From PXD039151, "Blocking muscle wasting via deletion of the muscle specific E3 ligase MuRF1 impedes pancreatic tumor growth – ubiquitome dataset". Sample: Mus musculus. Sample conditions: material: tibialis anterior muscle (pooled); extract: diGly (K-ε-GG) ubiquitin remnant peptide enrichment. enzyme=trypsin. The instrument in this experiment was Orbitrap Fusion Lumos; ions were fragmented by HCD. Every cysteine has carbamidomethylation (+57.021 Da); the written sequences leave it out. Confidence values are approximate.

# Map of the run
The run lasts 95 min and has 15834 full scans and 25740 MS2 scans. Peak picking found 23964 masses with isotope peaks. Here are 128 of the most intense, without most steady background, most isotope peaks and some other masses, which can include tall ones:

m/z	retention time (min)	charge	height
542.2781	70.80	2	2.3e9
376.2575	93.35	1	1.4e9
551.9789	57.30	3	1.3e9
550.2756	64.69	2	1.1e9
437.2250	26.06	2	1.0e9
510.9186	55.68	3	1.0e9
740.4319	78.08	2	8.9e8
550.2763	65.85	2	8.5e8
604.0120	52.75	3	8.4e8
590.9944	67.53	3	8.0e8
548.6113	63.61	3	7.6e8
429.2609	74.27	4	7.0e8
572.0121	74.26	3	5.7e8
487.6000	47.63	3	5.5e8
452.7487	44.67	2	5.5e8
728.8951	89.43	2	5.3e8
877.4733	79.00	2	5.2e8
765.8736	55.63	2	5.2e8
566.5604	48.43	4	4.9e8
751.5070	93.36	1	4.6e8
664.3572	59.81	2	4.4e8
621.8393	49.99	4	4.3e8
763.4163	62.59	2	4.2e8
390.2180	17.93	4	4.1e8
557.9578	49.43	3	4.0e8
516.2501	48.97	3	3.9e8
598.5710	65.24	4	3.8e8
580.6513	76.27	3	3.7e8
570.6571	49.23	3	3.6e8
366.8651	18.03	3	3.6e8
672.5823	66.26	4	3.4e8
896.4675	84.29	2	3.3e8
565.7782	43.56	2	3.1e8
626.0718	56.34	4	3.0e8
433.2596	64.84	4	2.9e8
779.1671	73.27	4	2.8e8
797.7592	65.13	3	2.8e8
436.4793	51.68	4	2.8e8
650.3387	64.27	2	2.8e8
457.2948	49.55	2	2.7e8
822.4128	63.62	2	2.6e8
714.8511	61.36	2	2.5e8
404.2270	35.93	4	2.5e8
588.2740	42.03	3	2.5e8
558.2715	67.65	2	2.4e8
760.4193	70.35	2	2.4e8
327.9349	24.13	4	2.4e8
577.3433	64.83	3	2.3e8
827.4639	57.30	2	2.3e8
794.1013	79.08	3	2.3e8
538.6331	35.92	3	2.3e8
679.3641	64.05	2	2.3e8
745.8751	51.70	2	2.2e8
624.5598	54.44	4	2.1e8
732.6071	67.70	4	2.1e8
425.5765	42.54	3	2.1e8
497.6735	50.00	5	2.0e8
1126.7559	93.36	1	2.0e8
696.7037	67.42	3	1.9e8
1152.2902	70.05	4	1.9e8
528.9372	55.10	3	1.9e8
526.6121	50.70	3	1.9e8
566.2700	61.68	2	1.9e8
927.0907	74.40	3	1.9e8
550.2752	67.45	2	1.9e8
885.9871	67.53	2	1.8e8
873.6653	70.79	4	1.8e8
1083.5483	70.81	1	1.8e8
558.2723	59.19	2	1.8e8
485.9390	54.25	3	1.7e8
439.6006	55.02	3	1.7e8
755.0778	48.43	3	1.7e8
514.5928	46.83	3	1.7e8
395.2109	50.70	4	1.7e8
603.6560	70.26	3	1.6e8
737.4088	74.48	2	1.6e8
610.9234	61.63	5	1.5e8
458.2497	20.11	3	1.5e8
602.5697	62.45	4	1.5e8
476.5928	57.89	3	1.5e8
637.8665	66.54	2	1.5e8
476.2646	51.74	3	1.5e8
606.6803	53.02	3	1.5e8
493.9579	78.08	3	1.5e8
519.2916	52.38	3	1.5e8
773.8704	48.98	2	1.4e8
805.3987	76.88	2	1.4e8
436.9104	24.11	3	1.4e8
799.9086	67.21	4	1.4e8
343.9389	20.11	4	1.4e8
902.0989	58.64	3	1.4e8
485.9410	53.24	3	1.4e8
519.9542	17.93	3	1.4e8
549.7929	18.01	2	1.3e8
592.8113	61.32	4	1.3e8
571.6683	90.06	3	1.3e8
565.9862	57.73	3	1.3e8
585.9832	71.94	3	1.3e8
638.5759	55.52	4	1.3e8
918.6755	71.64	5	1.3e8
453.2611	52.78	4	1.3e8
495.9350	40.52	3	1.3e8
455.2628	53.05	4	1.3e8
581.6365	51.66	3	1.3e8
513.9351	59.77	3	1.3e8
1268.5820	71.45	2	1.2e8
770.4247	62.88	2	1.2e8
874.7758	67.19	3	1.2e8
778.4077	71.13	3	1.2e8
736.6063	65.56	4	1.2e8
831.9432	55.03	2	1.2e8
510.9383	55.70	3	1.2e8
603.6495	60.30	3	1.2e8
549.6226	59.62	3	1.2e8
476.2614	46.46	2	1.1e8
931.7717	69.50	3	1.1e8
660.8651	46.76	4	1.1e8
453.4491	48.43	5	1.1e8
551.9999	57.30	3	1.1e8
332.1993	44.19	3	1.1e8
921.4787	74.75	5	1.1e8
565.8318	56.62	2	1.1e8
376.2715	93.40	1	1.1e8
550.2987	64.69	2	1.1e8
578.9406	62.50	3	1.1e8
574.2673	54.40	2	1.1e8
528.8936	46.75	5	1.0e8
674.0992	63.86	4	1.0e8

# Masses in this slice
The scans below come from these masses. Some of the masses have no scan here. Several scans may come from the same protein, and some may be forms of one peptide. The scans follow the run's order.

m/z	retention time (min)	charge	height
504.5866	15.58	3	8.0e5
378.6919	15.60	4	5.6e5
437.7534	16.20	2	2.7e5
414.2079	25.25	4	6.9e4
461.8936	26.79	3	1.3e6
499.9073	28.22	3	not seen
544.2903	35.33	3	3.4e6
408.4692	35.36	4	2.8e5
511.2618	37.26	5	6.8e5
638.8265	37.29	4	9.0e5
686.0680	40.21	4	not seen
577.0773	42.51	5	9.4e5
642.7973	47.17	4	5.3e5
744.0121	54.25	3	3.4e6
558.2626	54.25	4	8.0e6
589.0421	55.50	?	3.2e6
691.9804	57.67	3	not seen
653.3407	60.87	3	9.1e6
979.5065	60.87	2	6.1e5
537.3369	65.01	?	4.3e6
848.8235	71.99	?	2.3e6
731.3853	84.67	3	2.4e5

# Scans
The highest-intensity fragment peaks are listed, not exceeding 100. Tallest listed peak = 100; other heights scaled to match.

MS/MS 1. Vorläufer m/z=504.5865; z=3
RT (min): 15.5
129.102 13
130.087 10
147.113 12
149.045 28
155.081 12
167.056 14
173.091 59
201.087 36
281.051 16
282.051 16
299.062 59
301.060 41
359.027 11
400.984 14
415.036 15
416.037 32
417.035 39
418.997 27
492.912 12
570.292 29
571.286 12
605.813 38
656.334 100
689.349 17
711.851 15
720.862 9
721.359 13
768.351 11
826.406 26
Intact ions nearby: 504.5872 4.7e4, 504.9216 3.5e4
Annotation: 147.11 is y1 | 689.35 is y6 | 826.41 is y7 | 570.29 is y9^2 | 605.81 is y10^2 | 656.33 is y11^2 | 720.86 is y12^2 | 201.09 is b2 | 129.10 is y1-H2O | 130.09 is y1-NH3 | 711.85 is y12-H2O^2 | 173.09 is a2 | 721.36 is y12^2 iso1
Likeliest peptide: AETAAK(+114.04)HGEEQVK
Probability correct: 99%
Other possibilities: none
Source protein: Phosphoglycerate mutase 2 (Pgam2, O70250)

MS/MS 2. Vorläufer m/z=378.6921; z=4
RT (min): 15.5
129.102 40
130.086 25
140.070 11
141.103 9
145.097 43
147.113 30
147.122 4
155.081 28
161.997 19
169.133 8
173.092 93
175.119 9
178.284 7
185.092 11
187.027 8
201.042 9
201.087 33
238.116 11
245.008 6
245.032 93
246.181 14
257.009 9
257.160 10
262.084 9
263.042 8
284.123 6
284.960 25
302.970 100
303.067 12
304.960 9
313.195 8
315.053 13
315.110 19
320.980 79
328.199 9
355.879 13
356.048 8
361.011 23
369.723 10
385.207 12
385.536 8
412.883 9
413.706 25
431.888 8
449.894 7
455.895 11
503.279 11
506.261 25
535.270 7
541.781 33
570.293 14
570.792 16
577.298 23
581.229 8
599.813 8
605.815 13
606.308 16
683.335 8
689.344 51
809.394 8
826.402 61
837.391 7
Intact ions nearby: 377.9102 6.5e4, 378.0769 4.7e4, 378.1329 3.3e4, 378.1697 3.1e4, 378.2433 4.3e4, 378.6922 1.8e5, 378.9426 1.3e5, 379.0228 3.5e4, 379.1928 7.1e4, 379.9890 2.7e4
The same neutral mass as scan 1, at another charge and at about the same time. Shared peaks include that scan's b2, y1, y6, y7, y9^2 and y10^2.
Annotation: 147.11 is y1 | 246.18 is y2 | 503.28 is y4 | 689.34 is y6 | 826.40 is y7 | 413.71 is y7^2 | 570.29 is y9^2 | 605.82 is y10^2 | 201.09 is b2 | 129.10 is y1-H2O | 130.09 is y1-NH3 | 284.12 is b3-H2O | 173.09 is a2 | 570.79 is y9^2 iso1
Likeliest peptide: AETAAK(+114.04)HGEEQVK
Probability correct: 99%
Other possibilities: none
Source protein: Phosphoglycerate mutase 2 (Pgam2, O70250)

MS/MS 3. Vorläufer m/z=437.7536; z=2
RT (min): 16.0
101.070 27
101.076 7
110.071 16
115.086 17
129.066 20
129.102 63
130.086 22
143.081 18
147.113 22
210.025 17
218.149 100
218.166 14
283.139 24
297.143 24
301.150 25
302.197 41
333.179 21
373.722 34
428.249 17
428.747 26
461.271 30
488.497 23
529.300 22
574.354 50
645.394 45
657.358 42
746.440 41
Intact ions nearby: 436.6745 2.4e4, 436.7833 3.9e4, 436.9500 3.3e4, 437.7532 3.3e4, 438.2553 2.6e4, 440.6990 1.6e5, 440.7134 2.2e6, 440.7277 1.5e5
Annotation: 147.11 is y1 | 218.15 is y2 | 333.18 is y3 | 461.27 is y4 | 574.35 is y5 | 645.39 is y6 | 746.44 is y7 | 373.72 is y7^2 | 129.07 is b2 | 301.15 is b4 | 657.36 is b7 | 129.10 is y1-H2O | 130.09 is y1-NH3 | 283.14 is b4-H2O | 101.07 is a2 | 428.75 is parent-H2O^2 | 428.25 is AIKD internal
Likeliest peptide: GATAIKDAK
Probability correct: 99%
Other possibilities: none
Source protein: Phosphoglycerate mutase 2 (Pgam2, O70250)

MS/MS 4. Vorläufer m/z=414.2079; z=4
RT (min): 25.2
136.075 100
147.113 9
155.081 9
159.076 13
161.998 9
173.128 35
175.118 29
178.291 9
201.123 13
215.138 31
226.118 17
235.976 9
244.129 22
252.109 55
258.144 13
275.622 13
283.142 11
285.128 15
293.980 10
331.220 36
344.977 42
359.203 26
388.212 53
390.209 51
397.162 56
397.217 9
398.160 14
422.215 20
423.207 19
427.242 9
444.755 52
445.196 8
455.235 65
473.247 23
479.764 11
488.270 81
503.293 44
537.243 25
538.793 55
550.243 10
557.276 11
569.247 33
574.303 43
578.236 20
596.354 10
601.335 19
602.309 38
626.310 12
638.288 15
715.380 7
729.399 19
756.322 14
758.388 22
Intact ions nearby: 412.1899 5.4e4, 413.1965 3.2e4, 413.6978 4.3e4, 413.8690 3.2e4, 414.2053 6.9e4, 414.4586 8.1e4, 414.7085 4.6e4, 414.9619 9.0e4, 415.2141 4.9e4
Annotation: 175.12 is y1 | 331.22 is y2 | 388.21 is y5^2 | 444.76 is y6^2 | 488.27 is y7^2 | 538.79 is y8^2 | 252.11 is b2 | 578.24 is b4 | 758.39 is y5-NH3 | 397.16 is b3-H2O | 550.24 is a4 | 173.13 is SI-CO internal | 201.12 is SI internal | 136.08 is Y immonium
Likeliest peptide: HNYYTSISK(+114.04)DRR
Probability correct: 99%
Other possibilities: none
Source protein: Phosphoglycerate mutase 2 (Pgam2, O70250)

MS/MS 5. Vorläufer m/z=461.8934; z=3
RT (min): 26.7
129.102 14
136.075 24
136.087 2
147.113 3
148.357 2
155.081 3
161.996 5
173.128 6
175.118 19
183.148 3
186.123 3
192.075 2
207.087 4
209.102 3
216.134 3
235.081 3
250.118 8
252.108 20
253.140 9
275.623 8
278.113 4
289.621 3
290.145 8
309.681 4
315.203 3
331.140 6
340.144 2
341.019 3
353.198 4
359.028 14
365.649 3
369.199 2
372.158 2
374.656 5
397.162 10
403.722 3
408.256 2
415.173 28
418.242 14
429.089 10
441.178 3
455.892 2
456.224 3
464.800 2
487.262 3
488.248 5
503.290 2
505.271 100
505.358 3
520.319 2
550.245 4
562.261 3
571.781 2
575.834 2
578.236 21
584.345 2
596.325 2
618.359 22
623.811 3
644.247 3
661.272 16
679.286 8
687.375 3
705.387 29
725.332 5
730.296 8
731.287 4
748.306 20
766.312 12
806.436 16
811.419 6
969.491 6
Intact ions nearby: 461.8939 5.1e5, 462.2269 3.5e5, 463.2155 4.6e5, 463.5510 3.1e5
Against scan 4, the neutral mass is about 270.14 Da lighter. The peaks in common include scan 4's b2, b4 and y1. Shifted by that mass, divided by the ion's charge: that scan's y5^2 to 253.14 (y4^2 here), y6^2 to 309.68 (y5^2 here), y7^2 to 353.20 (y6^2 here), y8^2 to 403.72 (y7^2 here).
Annotation: 175.12 is y1 | 290.15 is y2 | 418.24 is y3 | 505.27 is y4 | 253.14 is y4^2 | 618.36 is y5 | 309.68 is y5^2 | 705.39 is y6 | 353.20 is y6^2 | 806.44 is y7 | 403.72 is y7^2 | 969.49 is y8 | 623.81 is y10^2 | 252.11 is b2 | 415.17 is b3 | 578.24 is b4 | 289.62 is b4^2 | 679.29 is b5 | 340.14 is b5^2 | 766.31 is b6 | 487.26 is y4-H2O | 488.25 is y4-NH3 | 687.38 is y6-H2O | 235.08 is b2-NH3 | 397.16 is b3-H2O | 661.27 is b5-H2O | 331.14 is b5-H2O^2 | 748.31 is b6-H2O | 374.66 is b6-H2O^2 | 455.89 is parent-H2O^3 | 456.22 is parent-NH3^3 | 216.13 is SK internal | 250.12 is NY-CO internal | 278.11 is NY internal | 441.18 is NYY internal | 136.08 is Y immonium
Likeliest peptide: HNYYTSISKDR
Probability correct: 99%
Other possibilities: none
Source protein: Phosphoglycerate mutase 2 (Pgam2, O70250)

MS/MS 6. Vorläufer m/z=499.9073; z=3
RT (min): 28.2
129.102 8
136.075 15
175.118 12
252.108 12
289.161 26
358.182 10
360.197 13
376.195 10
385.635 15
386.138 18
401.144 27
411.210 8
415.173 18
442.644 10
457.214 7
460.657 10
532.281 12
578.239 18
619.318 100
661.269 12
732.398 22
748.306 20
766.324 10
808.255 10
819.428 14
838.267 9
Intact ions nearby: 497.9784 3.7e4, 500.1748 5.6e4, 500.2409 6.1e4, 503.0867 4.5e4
Relative to scan 5, the neutral mass is about 114.04 Da heavier. Recurring here: scan 5's b2, b3, b4, b6 and y1. Shifted by that mass: scan 5's y3 to 532.28, y4 to 619.32, y5 to 732.40, y6 to 819.43.
Annotation: 175.12 is y1 | 532.28 is y3 | 619.32 is y4 | 732.40 is y5 | 819.43 is y6 | 252.11 is b2 | 415.17 is b3 | 578.24 is b4 | 766.32 is b6 | 661.27 is b5-H2O | 748.31 is b6-H2O | 136.08 is Y immonium
Likeliest peptide: HNYYTSISK(+114.04)DR
Probability correct: 99%
Other possibilities: none
Source protein: Phosphoglycerate mutase 2 (Pgam2, O70250)

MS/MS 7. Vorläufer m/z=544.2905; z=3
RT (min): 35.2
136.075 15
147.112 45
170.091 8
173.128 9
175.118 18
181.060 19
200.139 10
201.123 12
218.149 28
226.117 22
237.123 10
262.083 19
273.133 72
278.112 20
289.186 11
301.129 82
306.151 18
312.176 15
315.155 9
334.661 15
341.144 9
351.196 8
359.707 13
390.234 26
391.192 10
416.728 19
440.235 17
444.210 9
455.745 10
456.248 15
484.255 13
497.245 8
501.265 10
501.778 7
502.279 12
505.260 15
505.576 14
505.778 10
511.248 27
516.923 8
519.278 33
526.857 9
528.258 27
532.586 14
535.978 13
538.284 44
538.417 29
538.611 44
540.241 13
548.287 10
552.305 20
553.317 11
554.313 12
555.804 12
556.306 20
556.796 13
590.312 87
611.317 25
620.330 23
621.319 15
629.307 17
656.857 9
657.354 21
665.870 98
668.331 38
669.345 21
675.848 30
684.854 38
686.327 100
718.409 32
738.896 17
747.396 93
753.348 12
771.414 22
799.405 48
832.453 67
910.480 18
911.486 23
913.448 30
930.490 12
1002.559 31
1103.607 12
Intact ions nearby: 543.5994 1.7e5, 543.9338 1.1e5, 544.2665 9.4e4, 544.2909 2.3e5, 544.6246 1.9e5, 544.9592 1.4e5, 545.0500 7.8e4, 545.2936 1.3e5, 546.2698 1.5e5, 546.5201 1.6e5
Annotation: 147.11 is y1 | 218.15 is y2 | 289.19 is y3 | 390.23 is y4 | 519.28 is y5 | 590.31 is y6 | 718.41 is y7 | 359.71 is y7^2 | 832.45 is y8 | 416.73 is y8^2 | 1002.56 is y10 | 501.78 is y10^2 | 1103.61 is y11 | 552.31 is y11^2 | 665.87 is y14^2 | 747.40 is y15^2 | 301.13 is b2 | 528.26 is b5 | 629.31 is b6 | 315.16 is b6^2 | 686.33 is b7 | 799.41 is b8 | 913.45 is b9 | 556.80 is b11^2 | 621.32 is b12^2 | 200.14 is y2-H2O | 201.12 is y2-NH3 | 501.27 is y5-H2O | 351.20 is y7-NH3^2 | 656.86 is y14-H2O^2 | 657.35 is y14-NH3^2 | 738.90 is y15-NH3^2 | 306.15 is b6-H2O^2 | 334.66 is b7-H2O^2 | 548.29 is b11-NH3^2 | 273.13 is a2 | 771.41 is a8 | 538.28 is parent-H2O^3 | 538.61 is parent-NH3^3 | 278.11 is YGG internal | 136.08 is Y immonium
Likeliest peptide: HYGGLTGLNKAETAAK
Probability correct: 99%
Other possibilities: none
Source protein: Phosphoglycerate mutase 2 (Pgam2, O70250) (or a close relative)

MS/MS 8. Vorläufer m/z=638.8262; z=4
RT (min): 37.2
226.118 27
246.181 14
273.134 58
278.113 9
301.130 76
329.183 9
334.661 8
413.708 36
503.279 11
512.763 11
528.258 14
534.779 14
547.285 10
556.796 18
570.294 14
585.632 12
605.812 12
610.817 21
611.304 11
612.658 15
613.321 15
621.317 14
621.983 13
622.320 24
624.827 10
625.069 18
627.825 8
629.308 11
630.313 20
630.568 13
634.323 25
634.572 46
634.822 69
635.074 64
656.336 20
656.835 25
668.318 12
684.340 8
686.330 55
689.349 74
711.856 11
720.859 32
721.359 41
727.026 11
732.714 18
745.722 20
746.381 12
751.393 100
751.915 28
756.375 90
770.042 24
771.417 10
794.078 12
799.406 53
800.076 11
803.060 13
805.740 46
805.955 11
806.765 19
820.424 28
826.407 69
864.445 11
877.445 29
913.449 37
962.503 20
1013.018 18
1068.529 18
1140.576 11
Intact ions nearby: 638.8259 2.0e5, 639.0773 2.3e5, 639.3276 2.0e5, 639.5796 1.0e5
Relative to scan 2, this peptide measures about 1040.54 Da heavier. Recurring here: scan 2's y2, y4, y6, y7, y7^2, y9^2 and y10^2.
Annotation: 246.18 is y2 | 503.28 is y4 | 689.35 is y6 | 826.41 is y7 | 413.71 is y7^2 | 1068.53 is y8 | 534.78 is y8^2 | 570.29 is y9^2 | 605.81 is y10^2 | 656.34 is y11^2 | 720.86 is y12^2 | 756.38 is y13^2 | 820.42 is y14^2 | 547.29 is y14^3 | 877.45 is y15^2 | 962.50 is y17^2 | 1013.02 is y18^2 | 751.39 is y21^3 | 805.74 is y22^3 | 301.13 is b2 | 528.26 is b5 | 629.31 is b6 | 686.33 is b7 | 799.41 is b8 | 913.45 is b9 | 556.80 is b11^2 | 621.32 is b12^2 | 621.98 is b17^3 | 727.03 is b20^3 | 711.86 is y12-H2O^2 | 611.30 is b6-H2O | 668.32 is b7-H2O | 334.66 is b7-H2O^2 | 512.76 is b10-NH3^2 | 273.13 is a2 | 771.42 is a8 | 634.32 is parent-H2O^4 | 634.57 is parent-NH3^4 | 278.11 is YGG internal | 329.18 is KAE internal | 622.32 is b17^3 iso1 | 634.82 is parent-NH3^4 iso1 | 635.07 is parent-NH3^4 iso2 | 656.84 is y11^2 iso1 | 721.36 is y12^2 iso1
Likeliest peptide: HYGGLTGLNKAETAAK(+114.04)HGEEQVK
Probability correct: 99%
Other possibilities: none
Source protein: Phosphoglycerate mutase 2 (Pgam2, O70250)

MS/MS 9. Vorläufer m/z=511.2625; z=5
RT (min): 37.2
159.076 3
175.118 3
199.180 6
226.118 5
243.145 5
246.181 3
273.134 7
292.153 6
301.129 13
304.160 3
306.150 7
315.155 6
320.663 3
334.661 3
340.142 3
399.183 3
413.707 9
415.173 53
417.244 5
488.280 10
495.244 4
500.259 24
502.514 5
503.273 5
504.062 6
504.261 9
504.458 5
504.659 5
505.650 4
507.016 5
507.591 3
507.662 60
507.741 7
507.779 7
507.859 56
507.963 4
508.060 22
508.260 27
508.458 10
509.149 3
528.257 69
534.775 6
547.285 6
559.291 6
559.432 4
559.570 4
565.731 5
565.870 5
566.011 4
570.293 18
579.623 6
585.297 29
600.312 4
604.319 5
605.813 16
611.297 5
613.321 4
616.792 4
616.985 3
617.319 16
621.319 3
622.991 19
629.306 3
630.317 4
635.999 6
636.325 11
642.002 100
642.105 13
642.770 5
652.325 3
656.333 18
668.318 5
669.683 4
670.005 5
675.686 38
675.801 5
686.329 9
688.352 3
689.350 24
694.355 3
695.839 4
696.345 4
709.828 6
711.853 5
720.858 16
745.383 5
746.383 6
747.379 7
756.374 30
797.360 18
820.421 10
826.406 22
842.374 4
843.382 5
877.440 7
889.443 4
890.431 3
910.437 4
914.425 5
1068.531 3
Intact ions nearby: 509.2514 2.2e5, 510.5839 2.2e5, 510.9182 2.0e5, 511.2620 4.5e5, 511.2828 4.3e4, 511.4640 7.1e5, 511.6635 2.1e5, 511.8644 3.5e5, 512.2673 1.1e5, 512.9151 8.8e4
Same neutral mass as scan 8, in a different charge state and at about the same time. Shared peaks include that scan's y9^2, y10^2, y11^2, y12^2, y13^2, y14^2, y14^3 and y15^2.
Annotation: 246.18 is y2 | 689.35 is y6 | 826.41 is y7 | 413.71 is y7^2 | 1068.53 is y8 | 534.78 is y8^2 | 570.29 is y9^2 | 605.81 is y10^2 | 656.33 is y11^2 | 720.86 is y12^2 | 756.37 is y13^2 | 820.42 is y14^2 | 547.29 is y14^3 | 877.44 is y15^2 | 585.30 is y15^3 | 622.99 is y16^3 | 642.00 is y17^3 | 675.69 is y18^3 | 301.13 is b2 | 415.17 is b4 | 528.26 is b5 | 629.31 is b6 | 315.16 is b6^2 | 686.33 is b7 | 621.32 is b12^2 | 711.85 is y12-H2O^2 | 747.38 is y13-H2O^2 | 340.14 is b3-H2O | 611.30 is b6-H2O | 306.15 is b6-H2O^2 | 668.32 is b7-H2O | 334.66 is b7-H2O^2 | 273.13 is a2 | 500.26 is a5 | 507.66 is parent-H2O^5 | 507.86 is parent-NH3^5 | 159.08 is TG internal | 243.15 is NK internal | 508.26 is AK(+114.04)HG internal | 508.06 is parent-NH3^5 iso1
Likeliest peptide: HYGGLTGLNKAETAAK(+114.04)HGEEQVK
Probability correct: 99%
Other possibilities: none
Source protein: Phosphoglycerate mutase 2 (Pgam2, O70250)
Probable co-eluting peptide: IGGHGAEYGAEALER (3+, m/z 510.58): 175.12 is y1 | 304.16 is y2 | 417.24 is y3 | 488.28 is y4 | 745.38 is y7 | 842.37 is b9

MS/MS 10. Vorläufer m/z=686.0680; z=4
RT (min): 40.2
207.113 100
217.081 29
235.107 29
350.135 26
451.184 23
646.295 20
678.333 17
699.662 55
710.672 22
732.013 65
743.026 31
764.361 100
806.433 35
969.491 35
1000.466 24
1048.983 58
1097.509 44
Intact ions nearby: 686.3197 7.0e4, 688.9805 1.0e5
Annotation: 806.43 is y7 | 969.49 is y8 | 1000.47 is y16^2 | 1048.98 is y17^2 | 699.66 is y17^3 | 1097.51 is y18^2 | 732.01 is y18^3 | 764.36 is y19^3 | 235.11 is b2 | 350.14 is b3 | 451.18 is b4 | 207.11 is a2 | 217.08 is DT internal
Likeliest peptide: SFDTPPPPM(+15.99)DEKHNYYTSISKDR
Probability correct: 90%
Other possibilities: none
Source protein: Phosphoglycerate mutase 2 (Pgam2, O70250)

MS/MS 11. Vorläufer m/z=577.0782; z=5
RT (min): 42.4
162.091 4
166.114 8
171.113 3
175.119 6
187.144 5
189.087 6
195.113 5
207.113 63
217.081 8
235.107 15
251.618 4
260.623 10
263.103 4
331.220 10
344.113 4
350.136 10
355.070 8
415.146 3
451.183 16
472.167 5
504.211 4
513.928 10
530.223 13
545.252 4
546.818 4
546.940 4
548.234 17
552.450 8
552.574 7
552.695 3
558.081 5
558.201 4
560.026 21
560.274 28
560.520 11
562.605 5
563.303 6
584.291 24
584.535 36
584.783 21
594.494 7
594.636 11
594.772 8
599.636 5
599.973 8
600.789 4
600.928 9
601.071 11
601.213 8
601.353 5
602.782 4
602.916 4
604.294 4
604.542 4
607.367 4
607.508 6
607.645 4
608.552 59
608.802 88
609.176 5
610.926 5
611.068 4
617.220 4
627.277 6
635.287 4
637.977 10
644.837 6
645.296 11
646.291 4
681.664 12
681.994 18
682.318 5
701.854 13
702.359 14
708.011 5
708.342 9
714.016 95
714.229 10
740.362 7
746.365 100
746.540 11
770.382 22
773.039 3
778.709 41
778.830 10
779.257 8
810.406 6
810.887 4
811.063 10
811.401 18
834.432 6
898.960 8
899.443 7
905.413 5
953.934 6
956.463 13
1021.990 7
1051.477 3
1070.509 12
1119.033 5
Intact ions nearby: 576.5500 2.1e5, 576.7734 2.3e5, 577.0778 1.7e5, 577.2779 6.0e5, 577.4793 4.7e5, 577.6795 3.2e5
Relative to scan 10, this peptide measures about 140.11 Da heavier. Shared peaks include that scan's b2, b3 and b4. Shifted by that mass, divided by the ion's charge: scan 10's y16^2 to 1070.51 (y17^2 here), y17^2 to 1119.03 (y18^2 here), y17^3 to 746.37 (y18^3 here), y18^3 to 778.71 (y19^3 here), y19^3 to 811.06 (y20^3 here).
Annotation: 175.12 is y1 | 331.22 is y2 | 166.11 is y2^2 | 563.30 is y9^2 | 644.84 is y10^2 | 701.85 is y11^2 | 770.38 is y12^2 | 513.93 is y12^3 | 834.43 is y13^2 | 898.96 is y14^2 | 599.64 is y14^3 | 956.46 is y15^2 | 637.98 is y15^3 | 1021.99 is y16^2 | 681.66 is y16^3 | 1070.51 is y17^2 | 714.02 is y17^3 | 1119.03 is y18^2 | 746.37 is y18^3 | 778.71 is y19^3 | 811.06 is y20^3 | 235.11 is b2 | 350.14 is b3 | 451.18 is b4 | 548.23 is b5 | 645.30 is b6 | 530.22 is b5-H2O | 627.28 is b6-H2O | 207.11 is a2 | 189.09 is TS internal | 195.11 is PP internal | 217.08 is DT internal | 263.10 is FD internal | 504.21 is MDEK internal | 635.29 is PPPPMD internal | 599.97 is y14^3 iso1 | 681.99 is y16^3 iso1 | 702.36 is y11^2 iso1 | 811.40 is y20^3 iso1
Likeliest peptide: SFDTPPPPMDEKHNYYTSISKDRR
Probability correct: 99%
Other possibilities: none
Source protein: Phosphoglycerate mutase 2 (Pgam2, O70250)

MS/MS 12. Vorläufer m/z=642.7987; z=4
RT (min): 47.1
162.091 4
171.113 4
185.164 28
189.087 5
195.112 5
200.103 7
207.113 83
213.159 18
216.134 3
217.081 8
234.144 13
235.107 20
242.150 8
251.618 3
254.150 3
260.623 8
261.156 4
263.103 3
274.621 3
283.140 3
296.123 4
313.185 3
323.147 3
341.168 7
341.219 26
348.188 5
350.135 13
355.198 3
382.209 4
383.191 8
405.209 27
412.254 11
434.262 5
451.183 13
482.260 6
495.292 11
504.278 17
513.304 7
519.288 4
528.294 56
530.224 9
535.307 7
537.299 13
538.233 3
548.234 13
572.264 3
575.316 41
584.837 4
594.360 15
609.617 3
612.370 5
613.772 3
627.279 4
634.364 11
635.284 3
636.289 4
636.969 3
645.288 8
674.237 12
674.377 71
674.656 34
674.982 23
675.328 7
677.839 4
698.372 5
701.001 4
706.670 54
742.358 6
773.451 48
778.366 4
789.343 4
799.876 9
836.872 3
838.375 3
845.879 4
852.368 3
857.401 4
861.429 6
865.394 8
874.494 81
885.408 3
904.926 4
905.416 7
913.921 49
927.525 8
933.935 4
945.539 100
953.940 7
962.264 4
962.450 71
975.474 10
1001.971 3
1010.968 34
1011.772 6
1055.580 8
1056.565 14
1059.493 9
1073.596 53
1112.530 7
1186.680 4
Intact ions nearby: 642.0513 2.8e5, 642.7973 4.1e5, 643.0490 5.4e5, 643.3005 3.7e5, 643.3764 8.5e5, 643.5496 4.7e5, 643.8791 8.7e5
Relative to scan 11, this peptide measures about 313.19 Da lighter. The peaks in common include that scan's b2, b3, b4, b5 and b6. Shifted by that mass, divided by the ion's charge: that scan's y13^2 to 677.84 (y10^2 here), y14^2 to 742.36 (y11^2 here), y15^2 to 799.88 (y12^2 here), y16^2 to 865.39 (y13^2 here), y17^2 to 913.92 (y14^2 here).
Annotation: 234.14 is y2 | 434.26 is y4 | 535.31 is y5 | 698.37 is y6 | 861.43 is y7 | 975.47 is y8 | 1112.53 is y9 | 677.84 is y10^2 | 742.36 is y11^2 | 799.88 is y12^2 | 865.39 is y13^2 | 913.92 is y14^2 | 609.62 is y14^3 | 962.45 is y15^2 | 1010.97 is y16^2 | 1059.49 is y17^2 | 706.67 is y17^3 | 235.11 is b2 | 350.14 is b3 | 451.18 is b4 | 548.23 is b5 | 645.29 is b6 | 216.13 is y2-H2O | 904.93 is y14-H2O^2 | 905.42 is y14-NH3^2 | 953.94 is y15-NH3^2 | 1001.97 is y16-H2O^2 | 530.22 is b5-H2O | 627.28 is b6-H2O | 207.11 is a2 | 538.23 is PPPMD internal | 635.28 is PPPPMD internal | 852.37 is PMDEK(+114.04)H internal
Likeliest peptide: SFDTPPPPMDEK(+114.04)HNYYTSISK
Probability correct: 99%
Other possibilities: none
Source protein: Phosphoglycerate mutase 2 (Pgam2, O70250)
Probable co-eluting peptide: VLQATVVAVGSGGK (2+, m/z 643.38): 213.16 is b2 | 261.16 is y3 | 341.22 is b3 | 348.19 is y4 | 405.21 is y5 | 412.25 is b4 | 504.28 is y6 | 513.30 is b5 | 575.32 is y7 | 612.37 is b6 | 773.45 is y9 | 874.49 is y10 | 945.54 is y11 | 1073.60 is y12 | 1186.68 is y13

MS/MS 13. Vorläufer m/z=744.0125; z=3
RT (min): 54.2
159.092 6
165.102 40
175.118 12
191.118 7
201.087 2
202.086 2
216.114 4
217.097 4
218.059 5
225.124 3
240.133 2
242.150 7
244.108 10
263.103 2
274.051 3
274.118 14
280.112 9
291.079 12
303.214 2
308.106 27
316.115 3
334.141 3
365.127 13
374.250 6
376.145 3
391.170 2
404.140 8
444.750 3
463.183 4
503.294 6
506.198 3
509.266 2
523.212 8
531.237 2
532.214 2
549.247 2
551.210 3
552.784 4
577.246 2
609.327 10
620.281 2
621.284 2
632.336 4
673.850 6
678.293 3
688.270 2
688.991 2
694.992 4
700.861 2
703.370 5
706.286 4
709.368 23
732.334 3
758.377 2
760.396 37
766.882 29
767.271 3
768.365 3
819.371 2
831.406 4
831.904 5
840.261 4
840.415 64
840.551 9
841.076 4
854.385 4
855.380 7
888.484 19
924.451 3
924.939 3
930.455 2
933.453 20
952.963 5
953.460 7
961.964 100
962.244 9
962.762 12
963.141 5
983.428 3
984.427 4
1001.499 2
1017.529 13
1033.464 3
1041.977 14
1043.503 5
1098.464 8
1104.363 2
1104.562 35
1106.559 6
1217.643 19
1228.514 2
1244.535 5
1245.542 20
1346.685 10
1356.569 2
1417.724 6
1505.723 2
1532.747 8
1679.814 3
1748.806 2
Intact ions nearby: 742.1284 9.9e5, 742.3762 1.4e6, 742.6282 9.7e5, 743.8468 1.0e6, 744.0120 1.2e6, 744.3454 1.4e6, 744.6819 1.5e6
Annotation: 175.12 is y1 | 303.21 is y2 | 374.25 is y3 | 503.29 is y4 | 632.34 is y5 | 703.37 is y6 | 760.40 is y7 | 888.48 is y8 | 444.75 is y8^2 | 1017.53 is y9 | 509.27 is y9^2 | 1104.56 is y10 | 552.78 is y10^2 | 1217.64 is y11 | 609.33 is y11^2 | 1346.69 is y12 | 673.85 is y12^2 | 1417.72 is y13 | 709.37 is y13^2 | 1532.75 is y14 | 766.88 is y14^2 | 1679.81 is y15 | 840.42 is y15^2 | 933.45 is y16^2 | 961.96 is y17^2 | 1041.98 is y18^2 | 694.99 is y18^3 | 308.11 is b2 | 365.13 is b3 | 551.21 is b4 | 700.86 is y13-NH3^2 | 758.38 is y14-NH3^2 | 831.41 is y15-H2O^2 | 831.90 is y15-NH3^2 | 924.45 is y16-H2O^2 | 924.94 is y16-NH3^2 | 952.96 is y17-H2O^2 | 953.46 is y17-NH3^2 | 1033.46 is y18-NH3^2 | 280.11 is a2 | 523.21 is a4 | 201.09 is AE internal | 216.11 is GW-CO internal | 218.06 is CG internal | 244.11 is GW internal | 263.10 is FD internal | 316.12 is DAE internal | 334.14 is FDA internal | 404.14 is CGW internal | 463.18 is FDAE internal | 506.20 is GWFD internal | 159.09 is W immonium
Likeliest peptide: FCGWFDAELSEKGAEEAKR
Probability correct: 99%
Other possibilities: none
Source protein: Phosphoglycerate mutase 2 (Pgam2, O70250)

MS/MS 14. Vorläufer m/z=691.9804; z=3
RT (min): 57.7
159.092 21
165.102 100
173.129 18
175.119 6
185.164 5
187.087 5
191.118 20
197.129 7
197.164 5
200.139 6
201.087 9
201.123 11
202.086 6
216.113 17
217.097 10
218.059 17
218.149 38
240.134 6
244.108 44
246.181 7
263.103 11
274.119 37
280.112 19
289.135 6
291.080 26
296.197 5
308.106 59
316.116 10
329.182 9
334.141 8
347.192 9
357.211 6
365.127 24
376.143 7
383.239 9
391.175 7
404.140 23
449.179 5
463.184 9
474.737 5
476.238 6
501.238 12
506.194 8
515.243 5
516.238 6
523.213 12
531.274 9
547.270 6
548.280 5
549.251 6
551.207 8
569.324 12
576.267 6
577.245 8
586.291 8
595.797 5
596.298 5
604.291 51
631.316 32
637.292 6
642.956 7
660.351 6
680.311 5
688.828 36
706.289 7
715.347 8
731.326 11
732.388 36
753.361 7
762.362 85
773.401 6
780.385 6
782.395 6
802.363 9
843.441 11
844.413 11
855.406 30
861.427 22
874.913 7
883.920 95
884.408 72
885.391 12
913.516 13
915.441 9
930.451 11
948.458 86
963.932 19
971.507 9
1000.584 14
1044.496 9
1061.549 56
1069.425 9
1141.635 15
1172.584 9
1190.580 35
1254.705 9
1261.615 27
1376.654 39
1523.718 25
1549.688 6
Compared with scan 13, this peptide measures about 156.10 Da lighter. Recurring here: that scan's b2, b3 and b4. Moved by the same mass: scan 13's y3 to 218.15 (y2 here), y4 to 347.19 (y3 here), y5 to 476.24 (y4 here), y6 to 547.27 (y5 here), y7 to 604.29 (y6 here).
Annotation: 218.15 is y2 | 347.19 is y3 | 476.24 is y4 | 547.27 is y5 | 604.29 is y6 | 732.39 is y7 | 861.43 is y8 | 948.46 is y9 | 474.74 is y9^2 | 1061.55 is y10 | 531.27 is y10^2 | 1190.58 is y11 | 595.80 is y11^2 | 1261.62 is y12 | 631.32 is y12^2 | 1376.65 is y13 | 688.83 is y13^2 | 1523.72 is y14 | 762.36 is y14^2 | 855.41 is y15^2 | 883.92 is y16^2 | 963.93 is y17^2 | 642.96 is y17^3 | 308.11 is b2 | 365.13 is b3 | 551.21 is b4 | 200.14 is y2-H2O | 201.12 is y2-NH3 | 329.18 is y3-H2O | 586.29 is y6-H2O | 844.41 is y8-NH3 | 930.45 is y9-H2O | 1172.58 is y11-H2O | 680.31 is y13-NH3^2 | 753.36 is y14-H2O^2 | 874.91 is y16-H2O^2 | 280.11 is a2 | 523.21 is a4 | 201.09 is AE internal | 216.11 is GW-CO internal | 218.06 is CG internal | 244.11 is GW internal | 263.10 is FD internal | 316.12 is DAE internal | 334.14 is FDA internal | 391.18 is GWF internal | 404.14 is CGW internal | 449.18 is WFD internal | 463.18 is FDAE internal | 159.09 is W immonium | 596.30 is y11^2 iso1
Likeliest peptide: FCGWFDAELSEKGAEEAK
Probability correct: 99%
Other possibilities: none
Source protein: Phosphoglycerate mutase 2 (Pgam2, O70250)

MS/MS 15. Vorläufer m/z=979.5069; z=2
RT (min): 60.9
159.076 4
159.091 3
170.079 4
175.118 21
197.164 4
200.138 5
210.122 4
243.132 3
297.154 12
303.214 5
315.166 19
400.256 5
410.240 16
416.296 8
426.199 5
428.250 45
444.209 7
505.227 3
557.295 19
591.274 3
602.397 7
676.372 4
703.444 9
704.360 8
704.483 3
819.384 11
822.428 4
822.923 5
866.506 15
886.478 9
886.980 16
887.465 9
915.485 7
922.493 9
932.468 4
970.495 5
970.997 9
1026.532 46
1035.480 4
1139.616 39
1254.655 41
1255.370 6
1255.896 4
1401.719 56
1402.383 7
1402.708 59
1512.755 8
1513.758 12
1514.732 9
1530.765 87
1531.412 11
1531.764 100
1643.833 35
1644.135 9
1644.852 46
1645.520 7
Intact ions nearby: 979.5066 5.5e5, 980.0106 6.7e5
Annotation: 175.12 is y1 | 303.21 is y2 | 416.30 is y3 | 602.40 is y5 | 703.44 is y6 | 866.51 is y7 | 1026.53 is y8 | 1139.62 is y9 | 1254.66 is y10 | 1401.72 is y11 | 1530.77 is y12 | 1643.83 is y13 | 822.43 is y13^2 | 886.48 is y14^2 | 315.17 is b3 | 428.25 is b4 | 557.30 is b5 | 704.36 is b6 | 819.38 is b7 | 932.47 is b8 | 1512.76 is y12-H2O | 1513.76 is y12-NH3 | 297.15 is b3-H2O | 410.24 is b4-H2O | 159.08 is a2 | 400.26 is a4 | 970.50 is parent-H2O^2 | 971.00 is parent-NH3^2 | 200.14 is AK internal | 243.13 is IE internal | 505.23 is IEFD internal | 822.92 is y13^2 iso1 | 886.98 is y14^2 iso1 | 1531.76 is y12 iso1
Likeliest peptide: DAKIEFDICYTSVLKR
Probability correct: 99%
Other possibilities: none
Source protein: Phosphoglycerate mutase 2 (Pgam2, O70250)

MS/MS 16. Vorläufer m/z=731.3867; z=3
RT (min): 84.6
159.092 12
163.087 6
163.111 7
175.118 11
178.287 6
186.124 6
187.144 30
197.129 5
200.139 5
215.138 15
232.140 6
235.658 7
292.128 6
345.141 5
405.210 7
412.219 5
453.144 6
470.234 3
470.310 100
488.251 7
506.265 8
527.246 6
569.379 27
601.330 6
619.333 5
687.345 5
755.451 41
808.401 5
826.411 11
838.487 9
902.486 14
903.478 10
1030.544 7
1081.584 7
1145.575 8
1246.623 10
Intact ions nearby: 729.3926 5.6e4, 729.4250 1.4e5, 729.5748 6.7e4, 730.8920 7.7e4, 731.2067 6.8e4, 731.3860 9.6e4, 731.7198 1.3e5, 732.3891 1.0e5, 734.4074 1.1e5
Annotation: 175.12 is y1 | 470.31 is y4 | 235.66 is y4^2 | 569.38 is y5 | 755.45 is y6 | 902.49 is y7 | 1030.54 is y8 | 1145.58 is y9 | 1246.62 is y10 | 215.14 is b2 | 405.21 is b3 | 506.27 is b4 | 619.33 is b5 | 838.49 is y7-CH4SO | 197.13 is b2-H2O | 488.25 is b4-H2O | 601.33 is b5-H2O | 187.14 is a2 | 292.13 is W(+3.99)T internal | 345.14 is TDQ internal | 159.09 is W immonium
Likeliest peptide: TLW(+3.99)TILDVTDQM(+15.99)WVPVVR
Probability correct: 90%
Other possibilities: none
Source protein: Phosphoglycerate mutase 2 (Pgam2, O70250)

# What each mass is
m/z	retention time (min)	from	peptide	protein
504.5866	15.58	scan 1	AETAAK(+114.04)HGEEQVK	Pgam2
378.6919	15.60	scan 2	AETAAK(+114.04)HGEEQVK	Pgam2
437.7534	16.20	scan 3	GATAIKDAK	Pgam2
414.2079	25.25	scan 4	HNYYTSISK(+114.04)DRR	Pgam2
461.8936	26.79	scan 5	HNYYTSISKDR	Pgam2
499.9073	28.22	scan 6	HNYYTSISK(+114.04)DR	Pgam2
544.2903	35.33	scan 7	HYGGLTGLNKAETAAK	Pgam2 (or a close relative)
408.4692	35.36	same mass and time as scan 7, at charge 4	HYGGLTGLNKAETAAK	Pgam2 (or a close relative)
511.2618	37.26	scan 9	HYGGLTGLNKAETAAK(+114.04)HGEEQVK	Pgam2
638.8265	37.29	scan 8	HYGGLTGLNKAETAAK(+114.04)HGEEQVK	Pgam2
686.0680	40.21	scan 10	SFDTPPPPM(+15.99)DEKHNYYTSISKDR	Pgam2
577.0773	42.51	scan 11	SFDTPPPPMDEKHNYYTSISKDRR	Pgam2
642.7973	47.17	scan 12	SFDTPPPPMDEK(+114.04)HNYYTSISK	Pgam2
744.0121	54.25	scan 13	FCGWFDAELSEKGAEEAKR	Pgam2
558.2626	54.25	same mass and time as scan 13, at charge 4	FCGWFDAELSEKGAEEAKR	Pgam2
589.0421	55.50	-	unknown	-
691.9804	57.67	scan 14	FCGWFDAELSEKGAEEAK	Pgam2
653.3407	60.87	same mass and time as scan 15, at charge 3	DAKIEFDICYTSVLKR	Pgam2
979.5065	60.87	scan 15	DAKIEFDICYTSVLKR	Pgam2
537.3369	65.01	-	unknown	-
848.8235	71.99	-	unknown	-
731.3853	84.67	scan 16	TLW(+3.99)TILDVTDQM(+15.99)WVPVVR	Pgam2

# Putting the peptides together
- Scans 1, 2, 3, 4, 5, 6, 7, 8, 9, 10, 11, 12, 13, 14, 15 and 16: 13 peptides of Phosphoglycerate mutase 2 (Pgam2, O70250). These scans cover residues 22-62, 66-83, 91-113 and 118-141 of its 253 residues. 1 of the peptides could also come from a close relative.